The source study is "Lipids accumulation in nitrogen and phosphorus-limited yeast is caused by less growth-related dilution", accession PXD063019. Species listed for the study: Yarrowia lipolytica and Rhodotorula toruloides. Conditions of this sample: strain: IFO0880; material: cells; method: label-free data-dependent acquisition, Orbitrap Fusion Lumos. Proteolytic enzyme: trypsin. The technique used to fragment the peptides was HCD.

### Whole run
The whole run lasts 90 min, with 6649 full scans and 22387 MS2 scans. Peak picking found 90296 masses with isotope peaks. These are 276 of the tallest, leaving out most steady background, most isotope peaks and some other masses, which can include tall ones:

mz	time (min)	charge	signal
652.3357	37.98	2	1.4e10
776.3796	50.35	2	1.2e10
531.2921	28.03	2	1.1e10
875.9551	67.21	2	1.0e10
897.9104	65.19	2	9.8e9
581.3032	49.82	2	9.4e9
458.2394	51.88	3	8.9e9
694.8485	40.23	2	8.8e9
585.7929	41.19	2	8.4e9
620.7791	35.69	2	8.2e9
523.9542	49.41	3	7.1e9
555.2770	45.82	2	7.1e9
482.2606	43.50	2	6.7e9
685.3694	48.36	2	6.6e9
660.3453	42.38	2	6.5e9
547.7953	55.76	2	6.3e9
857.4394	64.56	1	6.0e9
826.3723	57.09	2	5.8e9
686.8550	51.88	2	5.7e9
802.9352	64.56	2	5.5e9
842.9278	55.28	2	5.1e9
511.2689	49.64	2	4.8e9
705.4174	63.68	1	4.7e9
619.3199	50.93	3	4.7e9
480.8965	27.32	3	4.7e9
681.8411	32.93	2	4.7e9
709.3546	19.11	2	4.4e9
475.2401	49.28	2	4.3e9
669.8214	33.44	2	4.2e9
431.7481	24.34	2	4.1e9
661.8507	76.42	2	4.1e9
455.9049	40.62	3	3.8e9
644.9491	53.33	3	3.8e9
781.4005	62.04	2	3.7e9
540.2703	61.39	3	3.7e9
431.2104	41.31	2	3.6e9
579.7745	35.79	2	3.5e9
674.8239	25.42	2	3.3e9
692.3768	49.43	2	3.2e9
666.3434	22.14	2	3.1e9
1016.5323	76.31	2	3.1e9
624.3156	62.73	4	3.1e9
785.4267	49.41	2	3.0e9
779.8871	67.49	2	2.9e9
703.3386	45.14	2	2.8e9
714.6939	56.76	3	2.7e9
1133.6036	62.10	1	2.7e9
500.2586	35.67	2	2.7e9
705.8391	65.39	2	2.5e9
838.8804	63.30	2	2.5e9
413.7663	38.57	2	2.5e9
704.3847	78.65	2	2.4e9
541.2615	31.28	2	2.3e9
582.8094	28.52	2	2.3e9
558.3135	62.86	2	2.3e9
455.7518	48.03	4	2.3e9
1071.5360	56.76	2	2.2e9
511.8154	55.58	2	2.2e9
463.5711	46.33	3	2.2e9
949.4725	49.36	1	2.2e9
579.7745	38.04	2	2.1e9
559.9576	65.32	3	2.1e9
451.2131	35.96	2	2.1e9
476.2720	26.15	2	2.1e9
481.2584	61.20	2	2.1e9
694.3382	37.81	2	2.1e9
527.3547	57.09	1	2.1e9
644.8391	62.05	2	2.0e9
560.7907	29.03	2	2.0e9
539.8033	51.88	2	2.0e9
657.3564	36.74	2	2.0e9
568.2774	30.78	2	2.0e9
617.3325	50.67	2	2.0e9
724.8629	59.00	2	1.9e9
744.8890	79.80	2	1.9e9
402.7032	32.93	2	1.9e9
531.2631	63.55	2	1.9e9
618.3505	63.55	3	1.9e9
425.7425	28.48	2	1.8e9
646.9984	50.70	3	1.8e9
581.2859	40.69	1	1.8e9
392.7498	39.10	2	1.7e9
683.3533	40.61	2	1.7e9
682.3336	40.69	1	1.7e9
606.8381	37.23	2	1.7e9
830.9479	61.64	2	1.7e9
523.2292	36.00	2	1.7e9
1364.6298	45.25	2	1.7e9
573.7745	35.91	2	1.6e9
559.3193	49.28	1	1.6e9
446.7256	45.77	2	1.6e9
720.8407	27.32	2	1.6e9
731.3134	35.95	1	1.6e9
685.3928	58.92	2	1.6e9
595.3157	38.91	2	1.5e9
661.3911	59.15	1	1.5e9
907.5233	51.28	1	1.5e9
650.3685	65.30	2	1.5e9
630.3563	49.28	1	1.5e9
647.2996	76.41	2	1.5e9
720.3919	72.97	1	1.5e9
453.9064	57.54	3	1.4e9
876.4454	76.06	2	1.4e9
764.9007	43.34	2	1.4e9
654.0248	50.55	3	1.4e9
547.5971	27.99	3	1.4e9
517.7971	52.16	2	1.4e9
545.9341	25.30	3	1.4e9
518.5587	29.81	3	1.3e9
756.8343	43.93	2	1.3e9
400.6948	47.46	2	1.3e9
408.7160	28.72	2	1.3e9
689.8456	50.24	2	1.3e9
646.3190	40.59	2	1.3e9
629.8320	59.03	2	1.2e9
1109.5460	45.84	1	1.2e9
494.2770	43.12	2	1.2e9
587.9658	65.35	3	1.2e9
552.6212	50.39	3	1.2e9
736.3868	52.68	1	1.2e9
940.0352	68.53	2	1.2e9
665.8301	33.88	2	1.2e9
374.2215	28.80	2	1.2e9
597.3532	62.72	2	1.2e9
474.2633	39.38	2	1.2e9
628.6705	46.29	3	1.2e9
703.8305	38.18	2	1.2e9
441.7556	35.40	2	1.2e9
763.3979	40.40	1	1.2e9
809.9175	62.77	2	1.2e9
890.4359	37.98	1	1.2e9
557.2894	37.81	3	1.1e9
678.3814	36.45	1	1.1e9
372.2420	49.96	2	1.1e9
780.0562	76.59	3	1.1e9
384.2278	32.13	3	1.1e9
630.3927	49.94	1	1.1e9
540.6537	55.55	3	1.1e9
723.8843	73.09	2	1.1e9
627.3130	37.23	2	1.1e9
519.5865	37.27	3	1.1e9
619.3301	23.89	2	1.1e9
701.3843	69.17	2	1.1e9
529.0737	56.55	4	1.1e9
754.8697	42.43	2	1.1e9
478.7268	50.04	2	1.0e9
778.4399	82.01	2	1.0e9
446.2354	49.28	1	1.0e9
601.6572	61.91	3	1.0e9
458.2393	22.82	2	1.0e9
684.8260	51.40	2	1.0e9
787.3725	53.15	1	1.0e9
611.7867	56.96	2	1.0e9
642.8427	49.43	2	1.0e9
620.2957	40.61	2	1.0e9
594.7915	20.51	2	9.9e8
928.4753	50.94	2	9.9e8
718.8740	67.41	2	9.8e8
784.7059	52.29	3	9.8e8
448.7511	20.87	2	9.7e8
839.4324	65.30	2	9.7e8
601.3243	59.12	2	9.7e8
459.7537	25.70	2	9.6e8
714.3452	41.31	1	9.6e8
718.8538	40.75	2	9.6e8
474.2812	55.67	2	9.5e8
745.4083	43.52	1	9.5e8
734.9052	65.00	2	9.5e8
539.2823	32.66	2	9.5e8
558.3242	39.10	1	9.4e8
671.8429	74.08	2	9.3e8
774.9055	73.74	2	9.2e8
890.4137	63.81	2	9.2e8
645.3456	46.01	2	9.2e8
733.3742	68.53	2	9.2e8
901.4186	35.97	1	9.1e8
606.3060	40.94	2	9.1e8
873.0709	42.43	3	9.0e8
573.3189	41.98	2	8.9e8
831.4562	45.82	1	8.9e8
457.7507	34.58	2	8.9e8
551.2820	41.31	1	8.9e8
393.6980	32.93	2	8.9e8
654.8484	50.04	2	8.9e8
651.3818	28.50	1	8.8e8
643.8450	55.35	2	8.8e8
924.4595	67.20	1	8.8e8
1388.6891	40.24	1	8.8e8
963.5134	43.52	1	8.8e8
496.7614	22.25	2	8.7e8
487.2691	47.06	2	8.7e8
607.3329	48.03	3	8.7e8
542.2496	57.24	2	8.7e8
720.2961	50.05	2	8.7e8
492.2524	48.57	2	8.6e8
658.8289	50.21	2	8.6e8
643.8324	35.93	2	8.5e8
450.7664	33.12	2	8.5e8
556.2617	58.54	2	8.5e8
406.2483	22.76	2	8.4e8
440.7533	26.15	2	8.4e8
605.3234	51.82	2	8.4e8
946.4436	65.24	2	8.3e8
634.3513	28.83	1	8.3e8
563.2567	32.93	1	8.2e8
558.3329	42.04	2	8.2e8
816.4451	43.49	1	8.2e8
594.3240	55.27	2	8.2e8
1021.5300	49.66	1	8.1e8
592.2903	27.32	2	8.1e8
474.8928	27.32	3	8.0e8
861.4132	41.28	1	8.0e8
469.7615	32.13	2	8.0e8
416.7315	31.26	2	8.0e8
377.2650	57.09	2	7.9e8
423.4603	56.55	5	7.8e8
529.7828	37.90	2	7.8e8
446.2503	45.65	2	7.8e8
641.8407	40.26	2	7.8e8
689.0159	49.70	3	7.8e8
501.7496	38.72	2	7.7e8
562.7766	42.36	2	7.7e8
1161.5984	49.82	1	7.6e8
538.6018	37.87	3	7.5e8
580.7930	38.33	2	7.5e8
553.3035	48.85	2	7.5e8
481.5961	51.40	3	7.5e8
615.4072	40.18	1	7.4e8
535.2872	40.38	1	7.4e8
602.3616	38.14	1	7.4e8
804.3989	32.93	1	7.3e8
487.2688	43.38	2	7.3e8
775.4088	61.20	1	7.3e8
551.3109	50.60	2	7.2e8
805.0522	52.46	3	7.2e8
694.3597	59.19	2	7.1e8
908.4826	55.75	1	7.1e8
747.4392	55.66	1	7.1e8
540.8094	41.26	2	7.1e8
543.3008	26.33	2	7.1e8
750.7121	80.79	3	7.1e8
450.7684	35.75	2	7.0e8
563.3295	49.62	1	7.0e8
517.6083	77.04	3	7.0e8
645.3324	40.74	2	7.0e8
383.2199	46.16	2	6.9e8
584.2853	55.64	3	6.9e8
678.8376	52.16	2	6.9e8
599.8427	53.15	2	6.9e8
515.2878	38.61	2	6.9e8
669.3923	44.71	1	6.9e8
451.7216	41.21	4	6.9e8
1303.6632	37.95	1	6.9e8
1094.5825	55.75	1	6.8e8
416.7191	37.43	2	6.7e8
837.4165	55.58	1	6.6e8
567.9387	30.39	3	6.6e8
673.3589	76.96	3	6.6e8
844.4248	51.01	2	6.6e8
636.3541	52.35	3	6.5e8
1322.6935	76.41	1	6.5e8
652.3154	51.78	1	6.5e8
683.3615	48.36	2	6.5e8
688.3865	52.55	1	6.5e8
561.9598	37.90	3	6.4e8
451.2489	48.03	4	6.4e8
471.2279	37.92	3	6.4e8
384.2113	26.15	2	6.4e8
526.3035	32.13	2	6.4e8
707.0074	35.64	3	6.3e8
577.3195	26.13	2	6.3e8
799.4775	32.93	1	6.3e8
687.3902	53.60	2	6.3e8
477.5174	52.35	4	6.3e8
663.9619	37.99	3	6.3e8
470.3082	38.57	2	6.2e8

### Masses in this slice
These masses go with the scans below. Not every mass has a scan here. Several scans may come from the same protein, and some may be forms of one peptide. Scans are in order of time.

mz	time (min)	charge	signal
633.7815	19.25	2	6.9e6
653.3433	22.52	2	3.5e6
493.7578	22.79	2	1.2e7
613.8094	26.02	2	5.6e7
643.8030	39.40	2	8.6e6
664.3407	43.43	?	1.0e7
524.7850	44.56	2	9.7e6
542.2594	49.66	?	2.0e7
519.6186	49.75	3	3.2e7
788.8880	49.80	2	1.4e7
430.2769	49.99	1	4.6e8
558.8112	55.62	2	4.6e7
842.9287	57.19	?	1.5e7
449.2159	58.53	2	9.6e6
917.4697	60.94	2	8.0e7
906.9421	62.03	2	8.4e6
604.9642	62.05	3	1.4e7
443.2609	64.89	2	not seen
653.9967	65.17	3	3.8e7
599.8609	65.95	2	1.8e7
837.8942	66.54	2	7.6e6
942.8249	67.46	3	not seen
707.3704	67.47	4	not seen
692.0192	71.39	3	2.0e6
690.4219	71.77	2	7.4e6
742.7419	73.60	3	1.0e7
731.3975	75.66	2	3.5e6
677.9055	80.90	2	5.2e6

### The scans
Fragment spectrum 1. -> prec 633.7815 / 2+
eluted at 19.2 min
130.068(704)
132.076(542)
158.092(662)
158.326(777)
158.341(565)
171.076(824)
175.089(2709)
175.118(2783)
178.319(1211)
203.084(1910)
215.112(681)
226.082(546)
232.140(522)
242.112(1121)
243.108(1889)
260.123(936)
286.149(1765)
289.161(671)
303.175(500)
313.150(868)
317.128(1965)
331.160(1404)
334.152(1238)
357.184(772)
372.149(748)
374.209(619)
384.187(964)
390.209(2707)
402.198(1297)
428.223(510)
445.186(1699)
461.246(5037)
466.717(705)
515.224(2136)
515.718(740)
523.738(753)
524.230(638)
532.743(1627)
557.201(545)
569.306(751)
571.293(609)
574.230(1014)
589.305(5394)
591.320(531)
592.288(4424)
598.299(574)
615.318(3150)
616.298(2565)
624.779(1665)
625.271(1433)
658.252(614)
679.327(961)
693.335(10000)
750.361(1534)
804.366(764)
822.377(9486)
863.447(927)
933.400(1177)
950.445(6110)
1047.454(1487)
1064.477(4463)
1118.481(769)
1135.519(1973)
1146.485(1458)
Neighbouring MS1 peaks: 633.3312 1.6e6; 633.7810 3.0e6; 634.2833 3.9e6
Peak assignments:
175.12 y1 +R
289.16 y2 +N
390.21 y3 +T
461.25 y4 +A
592.29 y5 +M
693.34 y6 +T
822.38 y7 +E
950.45 y8 +Q
1064.48 y9 +N
532.74 y9^2
1135.52 y10 +A
203.08 b2 +MA
317.13 b3 +N
445.19 b4 +Q
574.23 b5 +E
158.09 y1-NH3
804.37 y7-H2O
933.40 y8-NH3
466.72 y8-H2O^2
1047.45 y9-NH3
523.74 y9-H2O^2
524.23 y9-NH3^2
1118.48 y10-NH3
557.20 b5-NH3
658.25 b6-NH3
175.09 a2
624.78 prec-H2O^2
625.27 prec-NH3^2
215.11 internal NQ-CO
243.11 internal NQ
372.15 internal NQE
Match: MANQETMATNR
Confidence in the match: confident, 99%

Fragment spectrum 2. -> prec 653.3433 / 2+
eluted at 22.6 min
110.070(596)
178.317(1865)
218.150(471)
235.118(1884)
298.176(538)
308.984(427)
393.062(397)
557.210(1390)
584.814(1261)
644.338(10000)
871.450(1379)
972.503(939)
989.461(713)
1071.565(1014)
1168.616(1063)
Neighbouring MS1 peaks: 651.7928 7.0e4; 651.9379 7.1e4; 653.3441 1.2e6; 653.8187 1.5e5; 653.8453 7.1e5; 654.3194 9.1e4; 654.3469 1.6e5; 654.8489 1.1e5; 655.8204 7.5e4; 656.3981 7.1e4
Peak assignments:
218.15 y2 +AK
871.45 y9
972.50 y10 +T
1071.57 y11 +V
1168.62 y12 +P
584.81 y12^2
235.12 b2 +HP
989.46 b10
644.34 prec-H2O^2
298.18 internal PVT
110.07 H immonium
Match: HPVTPEEGAAVAK
Confidence in the match: confident, 99%

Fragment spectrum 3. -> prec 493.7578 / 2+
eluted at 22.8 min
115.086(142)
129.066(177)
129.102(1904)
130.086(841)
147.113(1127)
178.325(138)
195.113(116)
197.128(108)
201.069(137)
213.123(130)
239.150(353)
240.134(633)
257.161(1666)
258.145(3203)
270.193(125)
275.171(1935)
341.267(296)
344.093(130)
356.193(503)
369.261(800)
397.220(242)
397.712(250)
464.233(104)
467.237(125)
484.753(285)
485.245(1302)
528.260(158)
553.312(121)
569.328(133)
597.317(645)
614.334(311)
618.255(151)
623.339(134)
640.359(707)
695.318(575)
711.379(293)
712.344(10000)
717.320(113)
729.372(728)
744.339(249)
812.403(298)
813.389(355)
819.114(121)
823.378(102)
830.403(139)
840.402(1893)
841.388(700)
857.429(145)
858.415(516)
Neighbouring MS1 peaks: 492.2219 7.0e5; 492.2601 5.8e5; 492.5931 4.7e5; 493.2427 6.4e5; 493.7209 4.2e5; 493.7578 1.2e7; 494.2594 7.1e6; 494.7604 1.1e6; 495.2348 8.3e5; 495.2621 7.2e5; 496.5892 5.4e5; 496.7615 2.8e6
Peak assignments:
147.11 y1 +K
275.17 y2 +Q
618.26 y4 +C[+125.0477]D
717.32 y5 +V
830.40 y6 +L
270.19 b2 +RL
369.26 b3 +V
597.32 b4 +C[+125.0477]
712.34 b5 +D
840.40 b6 +Q
129.10 y1-H2O
130.09 y1-NH3
257.16 y2-H2O
258.15 y2-NH3
812.40 y6-H2O
695.32 b5-NH3
823.38 b6-NH3
341.27 a3
484.75 prec-H2O^2
485.25 prec-NH3^2
344.09 internal C[+125.0477]D
Match: RLVC[+125.0477]DQK
Confidence in the match: confident, 99%

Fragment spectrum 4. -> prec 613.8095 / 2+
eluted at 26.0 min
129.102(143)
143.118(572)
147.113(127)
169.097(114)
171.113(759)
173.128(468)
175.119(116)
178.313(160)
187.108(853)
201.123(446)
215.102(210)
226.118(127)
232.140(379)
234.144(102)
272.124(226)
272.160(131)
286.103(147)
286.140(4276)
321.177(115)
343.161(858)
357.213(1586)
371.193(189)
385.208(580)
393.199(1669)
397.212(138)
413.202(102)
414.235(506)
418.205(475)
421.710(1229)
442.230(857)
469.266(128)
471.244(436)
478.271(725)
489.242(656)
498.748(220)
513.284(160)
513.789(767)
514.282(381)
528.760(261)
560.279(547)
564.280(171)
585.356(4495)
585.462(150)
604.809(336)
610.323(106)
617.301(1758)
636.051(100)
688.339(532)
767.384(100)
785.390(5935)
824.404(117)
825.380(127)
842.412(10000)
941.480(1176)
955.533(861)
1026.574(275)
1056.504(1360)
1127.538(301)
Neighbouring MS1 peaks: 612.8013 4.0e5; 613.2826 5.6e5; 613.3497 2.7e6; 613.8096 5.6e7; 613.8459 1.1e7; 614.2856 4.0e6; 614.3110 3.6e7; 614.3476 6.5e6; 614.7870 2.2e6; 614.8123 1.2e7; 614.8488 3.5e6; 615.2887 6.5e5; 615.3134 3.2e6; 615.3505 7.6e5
Peak assignments:
175.12 y1 +R
232.14 y2 +G
418.21 y4 +GE
489.24 y5 +A
560.28 y6 +A
617.30 y7 +G
688.34 y8 +A
785.39 y9 +P
393.20 y9^2
842.41 y10 +G
421.71 y10^2
941.48 y11 +V
471.24 y11^2
1056.50 y12 +D
528.76 y12^2
1127.54 y13 +A
564.28 y13^2
171.11 b2 +VA
286.14 b3 +D
385.21 b4 +V
442.23 b5 +G
610.32 b7 +PA
767.38 y9-H2O
824.40 y10-H2O
825.38 y10-NH3
143.12 a2
357.21 a4
414.24 a5
604.81 prec-H2O^2
169.10 internal PA
187.11 internal DV-CO
215.10 internal DV
226.12 internal GPA
272.12 internal DVG
343.16 internal ADVG
Match: VADVGPAGAAGEGR
Confidence in the match: confident, 99%
Apparently also in the isolation window: SLAPNRPGLSSK (2+, m/z 613.85): y1 147.11, b2 201.12, y2 234.14, b3 272.16, y3 321.18, y9 955.53, y10 1026.57

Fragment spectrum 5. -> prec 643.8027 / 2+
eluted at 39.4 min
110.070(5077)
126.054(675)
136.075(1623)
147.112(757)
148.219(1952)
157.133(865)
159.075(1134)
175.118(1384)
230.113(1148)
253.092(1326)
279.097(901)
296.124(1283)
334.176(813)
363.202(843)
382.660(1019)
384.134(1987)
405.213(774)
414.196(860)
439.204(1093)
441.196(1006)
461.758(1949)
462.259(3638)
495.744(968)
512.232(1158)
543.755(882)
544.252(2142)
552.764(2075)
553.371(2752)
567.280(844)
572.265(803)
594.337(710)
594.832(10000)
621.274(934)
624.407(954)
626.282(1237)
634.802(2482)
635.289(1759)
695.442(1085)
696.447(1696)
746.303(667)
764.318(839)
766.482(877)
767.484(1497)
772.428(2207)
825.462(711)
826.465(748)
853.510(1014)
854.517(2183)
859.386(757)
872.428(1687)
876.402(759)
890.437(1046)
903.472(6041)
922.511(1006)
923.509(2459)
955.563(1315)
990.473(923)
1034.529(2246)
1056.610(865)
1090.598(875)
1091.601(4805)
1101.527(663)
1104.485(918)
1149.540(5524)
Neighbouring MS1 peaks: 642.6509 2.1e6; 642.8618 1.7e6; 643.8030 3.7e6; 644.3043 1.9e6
Peak assignments: no assignments
Match: no peptide assigned

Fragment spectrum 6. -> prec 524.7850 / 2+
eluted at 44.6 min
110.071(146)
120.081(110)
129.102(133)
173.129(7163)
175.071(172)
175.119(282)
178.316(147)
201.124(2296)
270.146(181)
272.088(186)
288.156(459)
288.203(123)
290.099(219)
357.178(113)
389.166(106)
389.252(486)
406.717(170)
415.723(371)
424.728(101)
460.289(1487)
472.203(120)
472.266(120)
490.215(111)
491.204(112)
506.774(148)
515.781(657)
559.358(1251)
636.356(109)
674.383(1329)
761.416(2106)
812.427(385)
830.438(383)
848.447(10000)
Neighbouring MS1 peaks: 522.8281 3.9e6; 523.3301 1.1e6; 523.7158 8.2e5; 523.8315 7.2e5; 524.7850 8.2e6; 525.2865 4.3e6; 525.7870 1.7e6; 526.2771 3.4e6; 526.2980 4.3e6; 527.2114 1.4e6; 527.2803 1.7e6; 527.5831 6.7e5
Peak assignments:
175.12 y1 +R
288.20 y2 +L
389.25 y3 +T
460.29 y4 +A
559.36 y5 +V
674.38 y6 +D
761.42 y7 +S
848.45 y8 +S
424.73 y8^2
201.12 b2 +SL
288.16 b3 +S
490.22 b5 +SD
830.44 y8-H2O
415.72 y8-H2O^2
472.27 y9-H2O^2
270.15 b3-H2O
357.18 b4-H2O
472.20 b5-H2O
173.13 a2
515.78 prec-H2O^2
175.07 internal SS
272.09 internal SSD-H2O
290.10 internal SSD
389.17 internal SSDV
Match: SLSSDVATLR
Confidence in the match: confident, 99%

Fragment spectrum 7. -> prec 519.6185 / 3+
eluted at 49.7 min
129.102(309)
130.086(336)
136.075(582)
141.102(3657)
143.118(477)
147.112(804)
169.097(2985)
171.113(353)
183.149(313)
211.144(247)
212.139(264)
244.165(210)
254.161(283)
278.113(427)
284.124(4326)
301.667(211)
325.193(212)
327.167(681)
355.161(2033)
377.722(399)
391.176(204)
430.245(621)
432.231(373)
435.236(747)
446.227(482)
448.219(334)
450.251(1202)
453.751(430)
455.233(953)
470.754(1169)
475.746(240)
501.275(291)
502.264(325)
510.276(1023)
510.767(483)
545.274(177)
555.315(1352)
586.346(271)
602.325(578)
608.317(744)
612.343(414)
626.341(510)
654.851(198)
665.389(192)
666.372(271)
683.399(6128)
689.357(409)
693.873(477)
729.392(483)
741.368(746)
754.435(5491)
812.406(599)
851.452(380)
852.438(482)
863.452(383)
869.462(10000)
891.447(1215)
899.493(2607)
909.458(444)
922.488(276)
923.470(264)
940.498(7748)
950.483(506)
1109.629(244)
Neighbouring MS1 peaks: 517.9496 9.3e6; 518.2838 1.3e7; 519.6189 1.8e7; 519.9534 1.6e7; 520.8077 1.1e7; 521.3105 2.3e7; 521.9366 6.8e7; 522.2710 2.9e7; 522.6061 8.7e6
Peak assignments:
147.11 y1 +K
602.33 y5
301.67 y5^2
689.36 y6 +S
899.49 y8 +PL
450.25 y8^2
1109.63 y10 +PL
555.32 y10^2
612.34 y11^2 +N
693.87 y12^2 +Y
729.39 y13^2 +A
171.11 b2 +VA
448.22 b4 +YN
545.27 b5 +P
129.10 y1-H2O
130.09 y1-NH3
143.12 a2
136.08 Y immonium
Match: VAYNPLPLSPSDRK
Confidence in the match: confident, 99%

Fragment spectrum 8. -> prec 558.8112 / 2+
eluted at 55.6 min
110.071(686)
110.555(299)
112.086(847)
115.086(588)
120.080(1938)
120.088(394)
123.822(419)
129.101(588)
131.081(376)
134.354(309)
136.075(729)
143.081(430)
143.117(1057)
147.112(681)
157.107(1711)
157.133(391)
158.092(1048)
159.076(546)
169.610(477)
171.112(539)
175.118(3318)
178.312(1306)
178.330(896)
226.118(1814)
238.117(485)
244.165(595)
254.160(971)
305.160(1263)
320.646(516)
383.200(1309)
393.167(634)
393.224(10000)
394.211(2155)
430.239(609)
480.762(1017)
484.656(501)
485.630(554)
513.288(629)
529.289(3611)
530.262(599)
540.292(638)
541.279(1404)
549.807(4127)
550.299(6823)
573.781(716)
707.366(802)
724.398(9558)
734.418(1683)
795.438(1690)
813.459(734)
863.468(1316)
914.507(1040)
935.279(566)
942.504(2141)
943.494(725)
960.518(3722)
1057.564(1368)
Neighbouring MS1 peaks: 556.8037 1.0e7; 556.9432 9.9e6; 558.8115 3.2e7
Peak assignments:
175.12 y1 +R
393.22 y3 +AF
734.42 y6 +LLD
863.47 y7 +E
960.52 y8 +P
480.76 y8^2
254.16 b2 +RP
383.20 b3 +E
724.40 b6 +LLD
795.44 b7 +A
942.50 b8 +F
157.11 y1-H2O
158.09 y1-NH3
305.16 y2-NH3
943.49 y8-NH3
707.37 b6-NH3
914.51 a8
549.81 prec-H2O^2
550.30 prec-NH3^2
112.09 R-NH3 immonium
120.08 F immonium
Match: RPELLDAFR
Confidence in the match: confident, 99%

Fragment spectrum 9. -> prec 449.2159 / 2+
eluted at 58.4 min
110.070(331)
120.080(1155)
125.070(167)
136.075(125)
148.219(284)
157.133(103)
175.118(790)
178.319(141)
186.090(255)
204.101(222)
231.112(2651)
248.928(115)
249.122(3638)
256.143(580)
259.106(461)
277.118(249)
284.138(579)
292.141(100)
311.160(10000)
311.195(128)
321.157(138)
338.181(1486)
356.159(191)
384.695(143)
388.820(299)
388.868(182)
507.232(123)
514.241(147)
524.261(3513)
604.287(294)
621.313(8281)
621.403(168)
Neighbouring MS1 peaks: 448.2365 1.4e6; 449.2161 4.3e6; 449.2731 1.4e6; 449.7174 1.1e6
Peak assignments: no assignments
Match: unknown

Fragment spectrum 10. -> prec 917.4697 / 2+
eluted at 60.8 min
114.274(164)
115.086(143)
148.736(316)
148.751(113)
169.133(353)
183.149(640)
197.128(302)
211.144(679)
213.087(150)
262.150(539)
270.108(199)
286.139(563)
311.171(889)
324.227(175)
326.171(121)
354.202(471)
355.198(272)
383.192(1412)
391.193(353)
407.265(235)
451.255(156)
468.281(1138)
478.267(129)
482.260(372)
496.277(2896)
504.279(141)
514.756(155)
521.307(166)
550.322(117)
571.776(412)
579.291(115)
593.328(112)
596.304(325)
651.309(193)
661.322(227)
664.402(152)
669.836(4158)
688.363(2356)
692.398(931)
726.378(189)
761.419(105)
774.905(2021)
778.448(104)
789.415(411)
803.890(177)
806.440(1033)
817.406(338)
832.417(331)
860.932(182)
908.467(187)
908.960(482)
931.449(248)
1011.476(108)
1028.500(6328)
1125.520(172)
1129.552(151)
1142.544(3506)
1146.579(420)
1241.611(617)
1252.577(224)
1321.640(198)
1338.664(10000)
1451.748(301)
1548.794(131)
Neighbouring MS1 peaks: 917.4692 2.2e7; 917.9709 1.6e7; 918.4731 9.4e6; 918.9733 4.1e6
Peak assignments:
262.15 y2 +SR
391.19 y3 +E
504.28 y4 +I
688.36 y6 +PS
817.41 y7 +E
931.45 y8 +N
1028.50 y9 +P
514.76 y9^2
1142.54 y10 +N
571.78 y10^2
1241.61 y11 +V
1338.66 y12 +P
669.84 y12^2
1451.75 y13 +L
726.38 y13^2
1548.79 y14 +P
774.91 y14^2
832.42 y15^2 +D
860.93 y16^2 +G
286.14 b3 +LGD
383.19 b4 +P
496.28 b5 +L
593.33 b6 +P
692.40 b7 +V
806.44 b8 +N
1146.58 b11 +PNE
1011.48 y9-NH3
1125.52 y10-NH3
1321.64 y12-NH3
661.32 y12-NH3^2
478.27 b5-H2O
789.42 b8-NH3
1129.55 b11-NH3
355.20 a4
468.28 a5
664.40 a7
778.45 a8
908.47 prec-H2O^2
908.96 prec-NH3^2
169.13 internal PV-CO
183.15 internal PL-CO
197.13 internal PV
211.14 internal PL
213.09 internal DP
270.11 internal GDP
311.17 internal PVN
326.17 internal DPL
407.27 internal PLPV
521.31 internal PLPVN
651.31 internal PVNPNE
Match: LGDPLPVNPNEPSIESR
Confidence in the match: confident, 99%

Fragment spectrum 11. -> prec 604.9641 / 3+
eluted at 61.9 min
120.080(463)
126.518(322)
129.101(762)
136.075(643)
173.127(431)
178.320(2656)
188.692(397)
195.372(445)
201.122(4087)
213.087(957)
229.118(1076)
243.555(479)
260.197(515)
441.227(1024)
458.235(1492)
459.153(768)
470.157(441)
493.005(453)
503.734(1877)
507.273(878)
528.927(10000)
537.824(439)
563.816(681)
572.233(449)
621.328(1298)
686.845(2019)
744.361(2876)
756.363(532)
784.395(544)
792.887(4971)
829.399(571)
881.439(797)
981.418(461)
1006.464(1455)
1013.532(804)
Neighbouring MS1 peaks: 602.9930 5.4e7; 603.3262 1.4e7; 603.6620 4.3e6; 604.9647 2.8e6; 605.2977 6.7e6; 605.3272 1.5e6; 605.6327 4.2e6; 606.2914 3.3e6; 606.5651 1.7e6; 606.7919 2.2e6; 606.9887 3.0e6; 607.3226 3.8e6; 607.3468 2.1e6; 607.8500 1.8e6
Peak assignments:
458.24 y4
1013.53 y9
507.27 y9^2
563.82 y10^2 +I
621.33 y11^2 +D
686.85 y12^2 +M
744.36 y13^2 +D
792.89 y14^2 +P
528.93 y14^3
229.12 b2 +DL
572.23 b5 +PDM
201.12 a2
213.09 internal PD
459.15 internal PDMD
Match: DLPDMDIAINEKPEGR
Confidence in the match: fairly confident, 90%

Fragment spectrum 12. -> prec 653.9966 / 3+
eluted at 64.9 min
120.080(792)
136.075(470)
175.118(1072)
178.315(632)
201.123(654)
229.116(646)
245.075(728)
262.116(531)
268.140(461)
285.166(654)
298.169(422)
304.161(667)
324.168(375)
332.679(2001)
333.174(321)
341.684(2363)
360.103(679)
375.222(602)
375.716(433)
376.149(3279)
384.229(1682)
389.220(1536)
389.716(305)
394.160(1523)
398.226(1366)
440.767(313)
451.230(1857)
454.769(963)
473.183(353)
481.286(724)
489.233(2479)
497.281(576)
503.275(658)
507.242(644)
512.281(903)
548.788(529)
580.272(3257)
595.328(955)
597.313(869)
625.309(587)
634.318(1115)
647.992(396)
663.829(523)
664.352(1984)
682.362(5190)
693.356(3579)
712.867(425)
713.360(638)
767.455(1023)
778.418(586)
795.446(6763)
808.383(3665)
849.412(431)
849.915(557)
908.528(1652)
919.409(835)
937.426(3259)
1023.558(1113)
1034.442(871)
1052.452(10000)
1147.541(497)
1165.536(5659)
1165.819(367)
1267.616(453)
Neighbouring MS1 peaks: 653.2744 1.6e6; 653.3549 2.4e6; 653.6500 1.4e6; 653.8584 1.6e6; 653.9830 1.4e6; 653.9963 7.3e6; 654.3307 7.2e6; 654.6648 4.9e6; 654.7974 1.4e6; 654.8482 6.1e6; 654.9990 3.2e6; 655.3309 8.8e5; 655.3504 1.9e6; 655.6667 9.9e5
Peak assignments:
175.12 y1 +R
304.16 y2 +E
451.23 y3 +F
580.27 y4 +E
693.36 y5 +L
808.38 y6 +D
937.43 y7 +E
1052.45 y8 +D
1165.54 y9 +L
285.17 b2 +QR
481.29 b4 +PV
595.33 b5 +N
298.17 b5^2
682.36 b6 +S
341.68 b6^2
795.45 b7 +L
398.23 b7^2
908.53 b8 +L
454.77 b8^2
1023.56 b9 +D
512.28 b9^2
1267.62 b11 +ED
634.32 b11^2
919.41 y7-H2O
1034.44 y8-H2O
268.14 b2-NH3
664.35 b6-H2O
332.68 b6-H2O^2
333.17 b6-NH3^2
778.42 b7-NH3
389.22 b7-H2O^2
389.72 b7-NH3^2
503.28 b9-H2O^2
625.31 b11-H2O^2
767.46 a7
647.99 prec-H2O^3
201.12 internal SL
229.12 internal LD
245.08 internal DE
360.10 internal DED
120.08 F immonium
Match: QRPVNSLLDEDLEFER
Confidence in the match: confident, 99%

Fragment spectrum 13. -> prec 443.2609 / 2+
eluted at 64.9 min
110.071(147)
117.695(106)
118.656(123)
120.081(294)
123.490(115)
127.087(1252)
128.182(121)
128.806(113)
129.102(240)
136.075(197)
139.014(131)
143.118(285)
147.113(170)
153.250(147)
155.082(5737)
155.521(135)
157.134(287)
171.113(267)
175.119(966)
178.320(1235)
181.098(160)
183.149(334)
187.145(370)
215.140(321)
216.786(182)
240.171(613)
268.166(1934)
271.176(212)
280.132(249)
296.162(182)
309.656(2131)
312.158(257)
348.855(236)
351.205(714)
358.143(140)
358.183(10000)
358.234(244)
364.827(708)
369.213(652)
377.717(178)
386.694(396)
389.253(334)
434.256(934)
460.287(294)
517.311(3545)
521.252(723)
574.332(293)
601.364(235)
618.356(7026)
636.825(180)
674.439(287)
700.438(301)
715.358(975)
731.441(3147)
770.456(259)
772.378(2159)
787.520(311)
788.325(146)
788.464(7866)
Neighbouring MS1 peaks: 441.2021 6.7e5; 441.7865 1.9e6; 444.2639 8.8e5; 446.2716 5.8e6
Peak assignments:
175.12 y1 +R
389.25 y3 +TI
460.29 y4 +A
517.31 y5 +G
618.36 y6 +T
731.44 y7 +I
788.46 y8 +G
155.08 b2 +PG
268.17 b3 +I
369.21 b4 +T
271.18 y2-NH3
770.46 y8-H2O
351.21 b4-H2O
127.09 a2
240.17 a3
434.26 prec-H2O^2
143.12 internal GI-CO
171.11 internal GI
187.15 internal IT-CO
215.14 internal IT
Match: PGITGATIR
Confidence in the match: confident, 99%

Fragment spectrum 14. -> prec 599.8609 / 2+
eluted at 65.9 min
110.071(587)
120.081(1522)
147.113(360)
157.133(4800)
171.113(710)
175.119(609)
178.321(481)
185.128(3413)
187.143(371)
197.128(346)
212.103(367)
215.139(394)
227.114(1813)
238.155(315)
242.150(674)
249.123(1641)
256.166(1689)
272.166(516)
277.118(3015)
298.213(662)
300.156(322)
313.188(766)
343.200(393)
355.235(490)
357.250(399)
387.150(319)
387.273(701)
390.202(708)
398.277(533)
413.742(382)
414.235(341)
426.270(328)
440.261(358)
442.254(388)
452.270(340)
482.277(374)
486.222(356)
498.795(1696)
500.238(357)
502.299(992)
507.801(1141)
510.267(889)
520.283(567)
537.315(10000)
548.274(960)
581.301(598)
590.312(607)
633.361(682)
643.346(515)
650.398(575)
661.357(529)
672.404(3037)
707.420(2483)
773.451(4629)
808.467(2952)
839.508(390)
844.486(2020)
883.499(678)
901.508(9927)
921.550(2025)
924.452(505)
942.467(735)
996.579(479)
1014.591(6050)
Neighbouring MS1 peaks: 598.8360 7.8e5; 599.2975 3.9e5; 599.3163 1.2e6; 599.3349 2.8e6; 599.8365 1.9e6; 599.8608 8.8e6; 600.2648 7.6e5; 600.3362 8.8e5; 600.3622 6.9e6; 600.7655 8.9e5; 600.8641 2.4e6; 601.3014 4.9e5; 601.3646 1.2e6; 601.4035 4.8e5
Peak assignments:
175.12 y1 +R
387.27 y3 +IV
502.30 y4 +D
672.40 y6 +AV
773.45 y7 +T
844.49 y8 +A
901.51 y9 +G
1014.59 y10 +L
507.80 y10^2
185.13 b2 +AI
298.21 b3 +L
355.24 b4 +G
426.27 b5 +A
413.74 y8-H2O^2
414.24 y8-NH3^2
883.50 y9-H2O
442.25 y9-H2O^2
996.58 y10-H2O
498.80 y10-H2O^2
157.13 a2
398.28 a5
171.11 internal LG
242.15 internal LGA
343.20 internal LGAT
Match: AILGATAVDIVR
Confidence in the match: confident, 99%

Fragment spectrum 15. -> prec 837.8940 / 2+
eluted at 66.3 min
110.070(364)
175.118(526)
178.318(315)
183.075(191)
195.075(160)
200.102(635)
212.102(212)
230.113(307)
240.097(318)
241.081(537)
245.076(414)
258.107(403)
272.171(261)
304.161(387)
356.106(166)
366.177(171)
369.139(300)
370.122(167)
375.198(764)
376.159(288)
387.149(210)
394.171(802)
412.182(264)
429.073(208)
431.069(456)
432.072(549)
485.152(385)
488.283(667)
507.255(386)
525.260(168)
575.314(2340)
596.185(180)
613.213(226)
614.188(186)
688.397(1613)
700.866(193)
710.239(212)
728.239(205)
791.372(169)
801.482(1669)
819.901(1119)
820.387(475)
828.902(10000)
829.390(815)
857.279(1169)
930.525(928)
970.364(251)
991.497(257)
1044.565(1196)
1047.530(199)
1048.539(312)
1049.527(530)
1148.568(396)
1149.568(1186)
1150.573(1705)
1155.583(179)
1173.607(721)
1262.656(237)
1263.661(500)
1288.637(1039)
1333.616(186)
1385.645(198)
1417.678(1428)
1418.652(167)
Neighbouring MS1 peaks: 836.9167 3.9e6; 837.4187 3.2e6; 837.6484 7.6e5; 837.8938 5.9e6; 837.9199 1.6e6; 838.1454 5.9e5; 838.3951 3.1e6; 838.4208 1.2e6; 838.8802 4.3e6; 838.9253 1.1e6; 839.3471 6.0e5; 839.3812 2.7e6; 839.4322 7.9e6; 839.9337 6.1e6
Peak assignments:
175.12 y1 +R
304.16 y2 +E
375.20 y3 +A
488.28 y4 +L
575.31 y5 +S
688.40 y6 +L
801.48 y7 +L
930.53 y8 +E
1044.57 y9 +N
1173.61 y10 +E
1288.64 y11 +D
1417.68 y12 +E
258.11 b2 +QE
387.15 b3 +E
240.10 b2-H2O
241.08 b2-NH3
369.14 b3-H2O
370.12 b3-NH3
485.15 b4-NH3
613.21 b5-H2O
614.19 b5-NH3
728.24 b6-NH3
857.28 b7-NH3
970.36 b8-NH3
230.11 a2
245.08 internal ED
Match: QEEDENELLSLAER
Confidence in the match: confident, 99%

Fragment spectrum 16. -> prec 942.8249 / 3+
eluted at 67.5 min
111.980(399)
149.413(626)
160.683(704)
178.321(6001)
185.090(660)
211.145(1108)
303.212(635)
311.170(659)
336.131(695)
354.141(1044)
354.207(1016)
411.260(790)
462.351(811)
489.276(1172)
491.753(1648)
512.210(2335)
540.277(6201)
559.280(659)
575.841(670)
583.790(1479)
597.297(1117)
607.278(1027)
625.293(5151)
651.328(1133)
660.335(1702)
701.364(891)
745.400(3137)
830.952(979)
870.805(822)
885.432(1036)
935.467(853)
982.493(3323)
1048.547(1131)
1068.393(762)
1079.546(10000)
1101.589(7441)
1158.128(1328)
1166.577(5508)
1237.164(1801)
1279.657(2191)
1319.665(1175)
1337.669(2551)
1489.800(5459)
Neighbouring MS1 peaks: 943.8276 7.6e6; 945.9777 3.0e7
Peak assignments:
303.21 y2 +RK
489.28 y4 +AD
701.36 y6 +PD
885.43 y8 +PS
982.49 y9 +P
491.75 y9^2
1079.55 y10 +P
540.28 y10^2
1166.58 y11 +S
583.79 y11^2
1279.66 y12 +I
1489.80 y14 +PI
745.40 y14^2
1101.59 y21^2
1158.13 y22^2 +I
1237.16 y24^2 +SA
870.81 y25^3 +H
354.14 b3 +TDH
512.21 b5 +SA
625.29 b6 +I
935.47 b9 +PVN
1048.55 b10 +L
1337.67 b13 +STT
830.95 b16^2 +PII
336.13 b3-H2O
607.28 b6-H2O
559.28 b11-H2O^2
1319.67 b13-H2O
660.34 b13-H2O^2
597.30 a6
185.09 internal SP
211.15 internal IP
311.17 internal PVN
411.26 internal PIIS
Match: TDHSAIPVNLSTTPIISPPPSPDADRK
Confidence in the match: confident, 99%

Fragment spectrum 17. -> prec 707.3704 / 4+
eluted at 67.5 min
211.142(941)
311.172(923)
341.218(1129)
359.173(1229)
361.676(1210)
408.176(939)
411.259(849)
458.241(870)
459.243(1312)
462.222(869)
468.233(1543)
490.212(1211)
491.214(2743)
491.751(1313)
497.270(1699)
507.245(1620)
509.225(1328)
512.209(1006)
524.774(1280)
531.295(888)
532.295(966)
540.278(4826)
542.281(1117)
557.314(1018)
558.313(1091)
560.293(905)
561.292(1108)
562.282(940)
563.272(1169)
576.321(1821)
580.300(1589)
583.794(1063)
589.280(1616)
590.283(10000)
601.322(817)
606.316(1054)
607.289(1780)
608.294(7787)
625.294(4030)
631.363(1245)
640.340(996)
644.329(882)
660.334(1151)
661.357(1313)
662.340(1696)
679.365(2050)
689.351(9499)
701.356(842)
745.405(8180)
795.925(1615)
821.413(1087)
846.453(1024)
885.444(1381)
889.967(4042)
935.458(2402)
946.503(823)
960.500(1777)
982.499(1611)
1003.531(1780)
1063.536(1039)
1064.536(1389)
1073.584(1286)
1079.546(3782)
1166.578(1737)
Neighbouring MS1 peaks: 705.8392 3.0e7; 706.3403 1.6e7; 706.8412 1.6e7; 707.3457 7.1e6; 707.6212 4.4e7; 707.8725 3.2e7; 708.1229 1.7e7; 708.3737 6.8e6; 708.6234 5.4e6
The same neutral mass as scan 16, in a different charge state and at about the same time. Shared peaks include scan 16's y8, y9, y9^2, y10, y10^2, y11, y11^2 and y14^2.
Peak assignments:
701.36 y6
885.44 y8 +PS
982.50 y9 +P
491.75 y9^2
1079.55 y10 +P
540.28 y10^2
1166.58 y11 +S
583.79 y11^2
640.34 y12^2 +I
745.41 y14^2 +PI
497.27 y14^3
795.93 y15^2 +T
846.45 y16^2 +T
889.97 y17^2 +S
946.50 y18^2 +L
1003.53 y19^2 +N
512.21 b5
625.29 b6 +I
361.68 b7^2 +P
821.41 b8 +V
935.46 b9 +N
468.23 b9^2
524.77 b10^2 +L
660.33 b13-H2O^2
211.14 internal IP
311.17 internal PVN
411.26 internal PIIS
Match: TDHSAIPVNLSTTPIISPPPSPDADRK
Confidence in the match: confident, 99%

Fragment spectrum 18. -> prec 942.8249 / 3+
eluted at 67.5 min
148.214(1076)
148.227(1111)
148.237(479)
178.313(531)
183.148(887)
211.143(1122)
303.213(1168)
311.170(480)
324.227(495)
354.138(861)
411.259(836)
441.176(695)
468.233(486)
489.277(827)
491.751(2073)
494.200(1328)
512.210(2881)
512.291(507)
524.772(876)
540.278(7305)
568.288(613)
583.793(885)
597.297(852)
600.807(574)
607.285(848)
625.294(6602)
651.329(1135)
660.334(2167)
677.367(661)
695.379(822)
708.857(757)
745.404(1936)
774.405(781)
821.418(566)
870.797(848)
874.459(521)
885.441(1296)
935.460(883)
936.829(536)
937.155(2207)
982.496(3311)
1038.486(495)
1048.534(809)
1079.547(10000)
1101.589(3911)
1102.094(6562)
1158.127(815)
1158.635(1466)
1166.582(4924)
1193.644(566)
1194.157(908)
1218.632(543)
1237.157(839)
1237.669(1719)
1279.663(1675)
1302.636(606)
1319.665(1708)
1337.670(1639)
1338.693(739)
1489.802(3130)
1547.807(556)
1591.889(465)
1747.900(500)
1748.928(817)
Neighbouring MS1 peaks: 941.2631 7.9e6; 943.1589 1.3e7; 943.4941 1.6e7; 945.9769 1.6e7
The same precursor as scan 16 and at about the same time. The peaks in common include that scan's y11^2, y12, y14, y14^2, y21^2, y22^2, y24^2 and y25^3.
Peak assignments:
303.21 y2 +RK
489.28 y4 +AD
885.44 y8
982.50 y9 +P
491.75 y9^2
1079.55 y10 +P
540.28 y10^2
1166.58 y11 +S
583.79 y11^2
1279.66 y12 +I
1489.80 y14 +PI
745.40 y14^2
1101.59 y21^2
1158.13 y22^2 +I
1193.64 y23^2 +A
1237.16 y24^2 +S
870.80 y25^3 +H
354.14 b3 +TDH
441.18 b4 +S
512.21 b5 +A
625.29 b6 +I
821.42 b8 +PV
935.46 b9 +N
468.23 b9^2
1048.53 b10 +L
524.77 b10^2
568.29 b11^2 +S
1337.67 b13 +TT
1547.81 b15 +PI
774.41 b15^2
874.46 b17^2 +IS
494.20 b5-H2O
607.29 b6-H2O
1319.67 b13-H2O
660.33 b13-H2O^2
708.86 b14-H2O^2
597.30 a6
936.83 prec-H2O^3
937.16 prec-NH3^3
183.15 internal IP-CO
211.14 internal IP
311.17 internal PVN
324.23 internal PII
411.26 internal PIIS
1102.09 y21^2 isotope
1158.64 y22^2 isotope
1237.67 y24^2 isotope
Match: TDHSAIPVNLSTTPIISPPPSPDADRK
Confidence in the match: confident, 99%

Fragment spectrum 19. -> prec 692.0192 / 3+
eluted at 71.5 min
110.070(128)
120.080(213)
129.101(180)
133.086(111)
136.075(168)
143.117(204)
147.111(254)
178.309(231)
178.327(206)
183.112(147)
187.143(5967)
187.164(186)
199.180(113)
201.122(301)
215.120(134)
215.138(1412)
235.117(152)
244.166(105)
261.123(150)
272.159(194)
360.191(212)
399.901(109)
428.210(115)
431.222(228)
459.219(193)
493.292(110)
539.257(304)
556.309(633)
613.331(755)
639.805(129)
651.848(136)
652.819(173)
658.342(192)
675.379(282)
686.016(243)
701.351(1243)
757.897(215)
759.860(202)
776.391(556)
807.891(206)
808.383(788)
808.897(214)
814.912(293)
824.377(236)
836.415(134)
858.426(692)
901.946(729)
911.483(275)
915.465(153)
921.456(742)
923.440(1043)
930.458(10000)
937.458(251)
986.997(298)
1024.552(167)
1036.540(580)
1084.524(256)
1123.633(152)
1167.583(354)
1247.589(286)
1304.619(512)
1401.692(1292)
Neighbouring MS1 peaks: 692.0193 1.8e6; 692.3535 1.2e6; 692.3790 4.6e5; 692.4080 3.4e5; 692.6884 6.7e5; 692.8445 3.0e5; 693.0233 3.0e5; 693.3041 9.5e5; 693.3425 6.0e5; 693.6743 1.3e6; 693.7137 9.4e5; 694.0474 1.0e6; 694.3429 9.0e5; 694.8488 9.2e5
Peak assignments:
147.11 y1 +K
556.31 y6
613.33 y7 +G
776.39 y8 +Y
1036.54 y10 +LF
1167.58 y11 +M
652.82 y12^2 +H
1401.69 y13 +P
701.35 y13^2
757.90 y14^2 +L
814.91 y15^2 +N
858.43 y16^2 +S
901.95 y17^2 +S
930.46 y18^2 +G
987.00 y19^2 +L
215.14 b2 +TL
272.16 b3 +G
759.86 b14^2
129.10 y1-H2O
921.46 y18-H2O^2
428.21 b5-H2O
187.14 a2
244.17 a3
686.02 prec-H2O^3
235.12 internal PH
110.07 H immonium
120.08 F immonium
136.08 Y immonium
Match: TLGSSNLPHMLFYGPPGTGK
Confidence in the match: confident, 99%

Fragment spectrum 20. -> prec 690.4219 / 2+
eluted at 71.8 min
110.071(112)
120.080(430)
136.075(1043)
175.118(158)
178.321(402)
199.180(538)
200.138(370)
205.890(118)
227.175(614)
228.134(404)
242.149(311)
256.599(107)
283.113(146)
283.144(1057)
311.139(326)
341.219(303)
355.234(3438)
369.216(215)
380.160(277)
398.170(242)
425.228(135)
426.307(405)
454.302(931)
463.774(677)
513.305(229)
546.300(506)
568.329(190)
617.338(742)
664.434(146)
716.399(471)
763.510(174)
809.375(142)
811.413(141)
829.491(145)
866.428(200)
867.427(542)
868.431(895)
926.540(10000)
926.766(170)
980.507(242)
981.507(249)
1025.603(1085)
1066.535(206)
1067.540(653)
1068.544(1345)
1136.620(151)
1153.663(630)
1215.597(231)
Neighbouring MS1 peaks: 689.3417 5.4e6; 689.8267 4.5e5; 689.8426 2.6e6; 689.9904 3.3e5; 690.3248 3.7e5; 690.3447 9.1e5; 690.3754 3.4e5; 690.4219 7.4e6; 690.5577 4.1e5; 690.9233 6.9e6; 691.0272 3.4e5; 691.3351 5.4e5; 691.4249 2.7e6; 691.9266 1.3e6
Peak assignments: no assignments
Match: unknown

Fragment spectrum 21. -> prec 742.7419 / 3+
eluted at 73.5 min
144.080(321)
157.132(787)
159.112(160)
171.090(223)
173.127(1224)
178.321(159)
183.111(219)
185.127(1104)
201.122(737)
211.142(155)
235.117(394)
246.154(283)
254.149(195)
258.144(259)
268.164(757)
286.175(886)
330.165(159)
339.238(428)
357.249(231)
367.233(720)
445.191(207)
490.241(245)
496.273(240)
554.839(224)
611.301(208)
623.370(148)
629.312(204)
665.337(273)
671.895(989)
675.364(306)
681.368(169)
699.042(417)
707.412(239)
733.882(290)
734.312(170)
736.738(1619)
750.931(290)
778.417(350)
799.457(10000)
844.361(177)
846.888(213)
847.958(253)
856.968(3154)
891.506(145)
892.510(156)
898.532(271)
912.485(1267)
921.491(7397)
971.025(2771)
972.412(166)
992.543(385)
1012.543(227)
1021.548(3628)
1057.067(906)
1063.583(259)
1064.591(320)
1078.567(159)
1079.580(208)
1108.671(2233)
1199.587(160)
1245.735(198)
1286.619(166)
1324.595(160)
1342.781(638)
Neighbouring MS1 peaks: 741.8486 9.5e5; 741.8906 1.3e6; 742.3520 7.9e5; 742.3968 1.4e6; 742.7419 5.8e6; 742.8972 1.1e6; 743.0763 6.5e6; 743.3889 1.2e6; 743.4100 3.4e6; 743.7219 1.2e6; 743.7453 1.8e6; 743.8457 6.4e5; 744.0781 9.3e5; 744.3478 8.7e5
Peak assignments:
246.15 y2 +AR
898.53 y8
1108.67 y10 +PI
554.84 y10^2
1245.74 y11 +H
623.37 y11^2
1342.78 y12 +P
671.90 y12^2
707.41 y13^2 +A
750.93 y14^2 +S
856.97 y16^2 +DP
921.49 y17^2 +E
971.03 y18^2 +V
1021.55 y19^2 +T
681.37 y19^3
1057.07 y20^2 +A
185.13 b2 +LA
286.18 b3 +T
629.31 b6 +VED
847.96 y16-H2O^2
912.49 y17-H2O^2
1012.54 y19-H2O^2
268.16 b3-H2O
367.23 b4-H2O
496.27 b5-H2O
611.30 b6-H2O
157.13 a2
736.74 prec-H2O^3
173.13 internal TV-CO
183.11 internal TV-H2O
201.12 internal TV
211.14 internal PI
235.12 internal PH
330.17 internal TVE
445.19 internal TVED
490.24 internal PSAPH
Match: LATVEDPSAPHPIVPLLTEAR
Confidence in the match: confident, 99%

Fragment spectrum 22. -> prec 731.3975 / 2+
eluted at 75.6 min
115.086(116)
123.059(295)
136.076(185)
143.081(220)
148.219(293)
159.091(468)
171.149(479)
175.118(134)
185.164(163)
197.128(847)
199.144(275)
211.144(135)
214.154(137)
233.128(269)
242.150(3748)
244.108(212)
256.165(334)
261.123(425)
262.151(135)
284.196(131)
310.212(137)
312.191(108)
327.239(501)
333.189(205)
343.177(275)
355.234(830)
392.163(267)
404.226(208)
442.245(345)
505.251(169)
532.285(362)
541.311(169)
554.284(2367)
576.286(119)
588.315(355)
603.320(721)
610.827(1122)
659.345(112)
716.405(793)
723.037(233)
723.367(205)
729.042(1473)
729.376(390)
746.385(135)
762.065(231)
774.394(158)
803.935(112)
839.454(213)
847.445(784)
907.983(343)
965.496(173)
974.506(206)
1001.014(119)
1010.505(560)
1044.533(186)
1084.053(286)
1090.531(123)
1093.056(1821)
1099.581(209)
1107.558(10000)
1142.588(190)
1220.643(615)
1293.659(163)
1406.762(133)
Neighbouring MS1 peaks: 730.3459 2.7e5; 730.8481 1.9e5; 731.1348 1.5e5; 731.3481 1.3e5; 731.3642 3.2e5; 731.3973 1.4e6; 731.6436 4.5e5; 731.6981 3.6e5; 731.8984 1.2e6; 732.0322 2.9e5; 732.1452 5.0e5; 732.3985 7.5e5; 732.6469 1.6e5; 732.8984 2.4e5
Peak assignments:
175.12 y1 +R
262.15 y2 +S
333.19 y3 +A
404.23 y4 +A
532.29 y5 +Q
603.32 y6 +A
716.41 y7 +L
847.45 y8 +M
1010.51 y9 +Y
1107.56 y10 +P
554.28 y10^2
1220.64 y11 +L
610.83 y11^2
143.08 b2 +AA
242.15 b3 +V
355.23 b4 +L
746.39 b7 +PYM
1090.53 y10-NH3
115.09 a2
214.15 a3
327.24 a4
211.14 internal LP
233.13 internal PY-CO
261.12 internal PY
284.20 internal AVL
310.21 internal VLP
392.16 internal PYM
505.25 internal LPYM
576.29 internal PYMLA
136.08 Y immonium
Match: AAVLPYMLAQAASR
Confidence in the match: confident, 99%

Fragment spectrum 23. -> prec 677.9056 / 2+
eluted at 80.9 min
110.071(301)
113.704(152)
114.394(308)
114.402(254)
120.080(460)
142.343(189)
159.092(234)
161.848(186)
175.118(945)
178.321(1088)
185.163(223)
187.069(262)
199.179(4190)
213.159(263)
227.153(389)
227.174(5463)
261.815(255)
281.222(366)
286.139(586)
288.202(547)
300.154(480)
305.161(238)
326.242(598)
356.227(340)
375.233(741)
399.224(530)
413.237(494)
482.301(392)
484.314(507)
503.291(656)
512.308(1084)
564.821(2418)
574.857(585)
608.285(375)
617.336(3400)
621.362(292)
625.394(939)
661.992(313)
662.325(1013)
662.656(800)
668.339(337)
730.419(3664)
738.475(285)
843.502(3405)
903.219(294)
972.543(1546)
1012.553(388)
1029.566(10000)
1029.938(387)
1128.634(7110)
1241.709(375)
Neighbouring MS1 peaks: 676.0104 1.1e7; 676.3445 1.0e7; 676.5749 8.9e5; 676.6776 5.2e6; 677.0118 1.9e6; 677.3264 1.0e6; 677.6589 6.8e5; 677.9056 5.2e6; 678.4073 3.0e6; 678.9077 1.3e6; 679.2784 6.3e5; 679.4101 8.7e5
Peak assignments:
175.12 y1 +R
288.20 y2 +L
375.23 y3 +S
503.29 y4 +Q
617.34 y5 +N
730.42 y6 +L
843.50 y7 +L
972.54 y8 +E
1029.57 y9 +G
1128.63 y10 +V
564.82 y10^2
1241.71 y11 +L
621.36 y11^2
227.17 b2 +LL
326.24 b3 +V
512.31 b5 +GE
625.39 b6 +L
738.48 b7 +L
199.18 a2
484.31 a5
185.16 internal LV-CO
187.07 internal GE
213.16 internal LV
286.14 internal VGE
300.15 internal GEL
399.22 internal LVGE
413.24 internal GELL
Match: LLVGELLNQSLR
Confidence in the match: confident, 99%

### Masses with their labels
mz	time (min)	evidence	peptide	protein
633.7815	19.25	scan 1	MANQETMATNR	Capsular associated protein (A0A0K3CCT8)
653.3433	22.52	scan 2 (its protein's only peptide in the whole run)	HPVTPEEGAAVAK	RHTO0S07e02080g1_1 (A0A061AYK2) (rests on one peptide)
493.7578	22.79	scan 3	RLVC[+125.0477]DQK	T-complex protein 1 subunit zeta (A0A2T0A1R3)
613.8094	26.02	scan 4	VADVGPAGAAGEGR	BY PROTMAP: gi|472584521|gb|EMS22107.1| nucleoporin Nup44 [Rhodosporidium toruloides NP11] gi|647399372|emb|CDR43998.1| RHTO0S08e09142g1_1 [Rhodosporidium toruloides] (A0A0K3CFB3)
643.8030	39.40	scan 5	unassigned	-
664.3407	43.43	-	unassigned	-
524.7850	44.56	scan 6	SLSSDVATLR	asparaginase (A0A061ALT3)
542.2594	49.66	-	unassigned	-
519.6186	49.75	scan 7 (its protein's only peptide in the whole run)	VAYNPLPLSPSDRK	Cytidine deaminase (A0A0K3CJH5) (rests on one peptide)
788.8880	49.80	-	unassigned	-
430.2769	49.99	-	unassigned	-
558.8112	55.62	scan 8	RPELLDAFR	asparaginase (A0A061ALT3)
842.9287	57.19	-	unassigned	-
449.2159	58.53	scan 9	unassigned	-
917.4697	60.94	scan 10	LGDPLPVNPNEPSIESR	BY PROTMAP: gi|472584521|gb|EMS22107.1| nucleoporin Nup44 [Rhodosporidium toruloides NP11] gi|647399372|emb|CDR43998.1| RHTO0S08e09142g1_1 [Rhodosporidium toruloides] (A0A0K3CFB3)
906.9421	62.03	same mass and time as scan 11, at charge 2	DLPDMDIAINEKPEGR	Capsular associated protein (A0A0K3CCT8)
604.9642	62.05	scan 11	DLPDMDIAINEKPEGR	Capsular associated protein (A0A0K3CCT8)
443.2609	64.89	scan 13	PGITGATIR	asparaginase (A0A061ALT3)
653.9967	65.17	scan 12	QRPVNSLLDEDLEFER	Pheromone-processing carboxypeptidase KEX1 (A0A511KP58)
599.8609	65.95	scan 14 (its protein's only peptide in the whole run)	AILGATAVDIVR	amidase (A0A0K3C979) (rests on one peptide)
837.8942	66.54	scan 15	QEEDENELLSLAER	a variant or close relative of Pheromone-processing carboxypeptidase KEX1 (A0A511KP58)
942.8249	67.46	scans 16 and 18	TDHSAIPVNLSTTPIISPPPSPDADRK	Capsular associated protein (A0A0K3CCT8)
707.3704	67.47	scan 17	TDHSAIPVNLSTTPIISPPPSPDADRK	Capsular associated protein (A0A0K3CCT8)
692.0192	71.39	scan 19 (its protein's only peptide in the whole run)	TLGSSNLPHMLFYGPPGTGK	Replication factor C subunit 2 (A0A061B0S6) (rests on one peptide)
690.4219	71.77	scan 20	unassigned	-
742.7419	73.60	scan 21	LATVEDPSAPHPIVPLLTEAR	Capsular associated protein (A0A0K3CCT8)
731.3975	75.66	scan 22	AAVLPYMLAQAASR	asparaginase (A0A061ALT3)
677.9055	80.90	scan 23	LLVGELLNQSLR	T-complex protein 1 subunit zeta (A0A2T0A1R3)

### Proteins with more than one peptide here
- Scans 1, 11, 16, 17, 18 and 21: 4 peptides of Capsular associated protein (FGENESH: predicted gene_6.352, A0A0K3CCT8). These scans cover residues 30-56, 152-172, 290-305 and 530-540 of its 755 residues.
- Scans 3 and 23: 2 peptides of T-complex protein 1 subunit zeta (AAT19DRAFT_10046, A0A2T0A1R3). These scans cover residues 98-109 and 297-303 of its 568 residues.
- Scans 4 and 10: 2 peptides of BY PROTMAP: gi|472584521|gb|EMS22107.1| nucleoporin Nup44 [Rhodosporidium toruloides NP11] gi|647399372|emb|CDR43998.1| RHTO0S08e09142g1_1 [Rhodosporidium toruloides] (FGENESH: predicted gene_5.621, A0A0K3CFB3). These scans cover residues 229-245 and 492-505 of its 505 residues.
- Scans 6, 8, 13 and 22: 4 peptides of asparaginase (RHTO0S_03e10550g, A0A061ALT3). These scans cover residues 277-286, 289-297, 321-329 and 481-494 of its 653 residues.
- Scans 12 and 15: 2 peptides of Pheromone-processing carboxypeptidase KEX1 (Rt10032_c19g6174, A0A511KP58) or of its close relatives.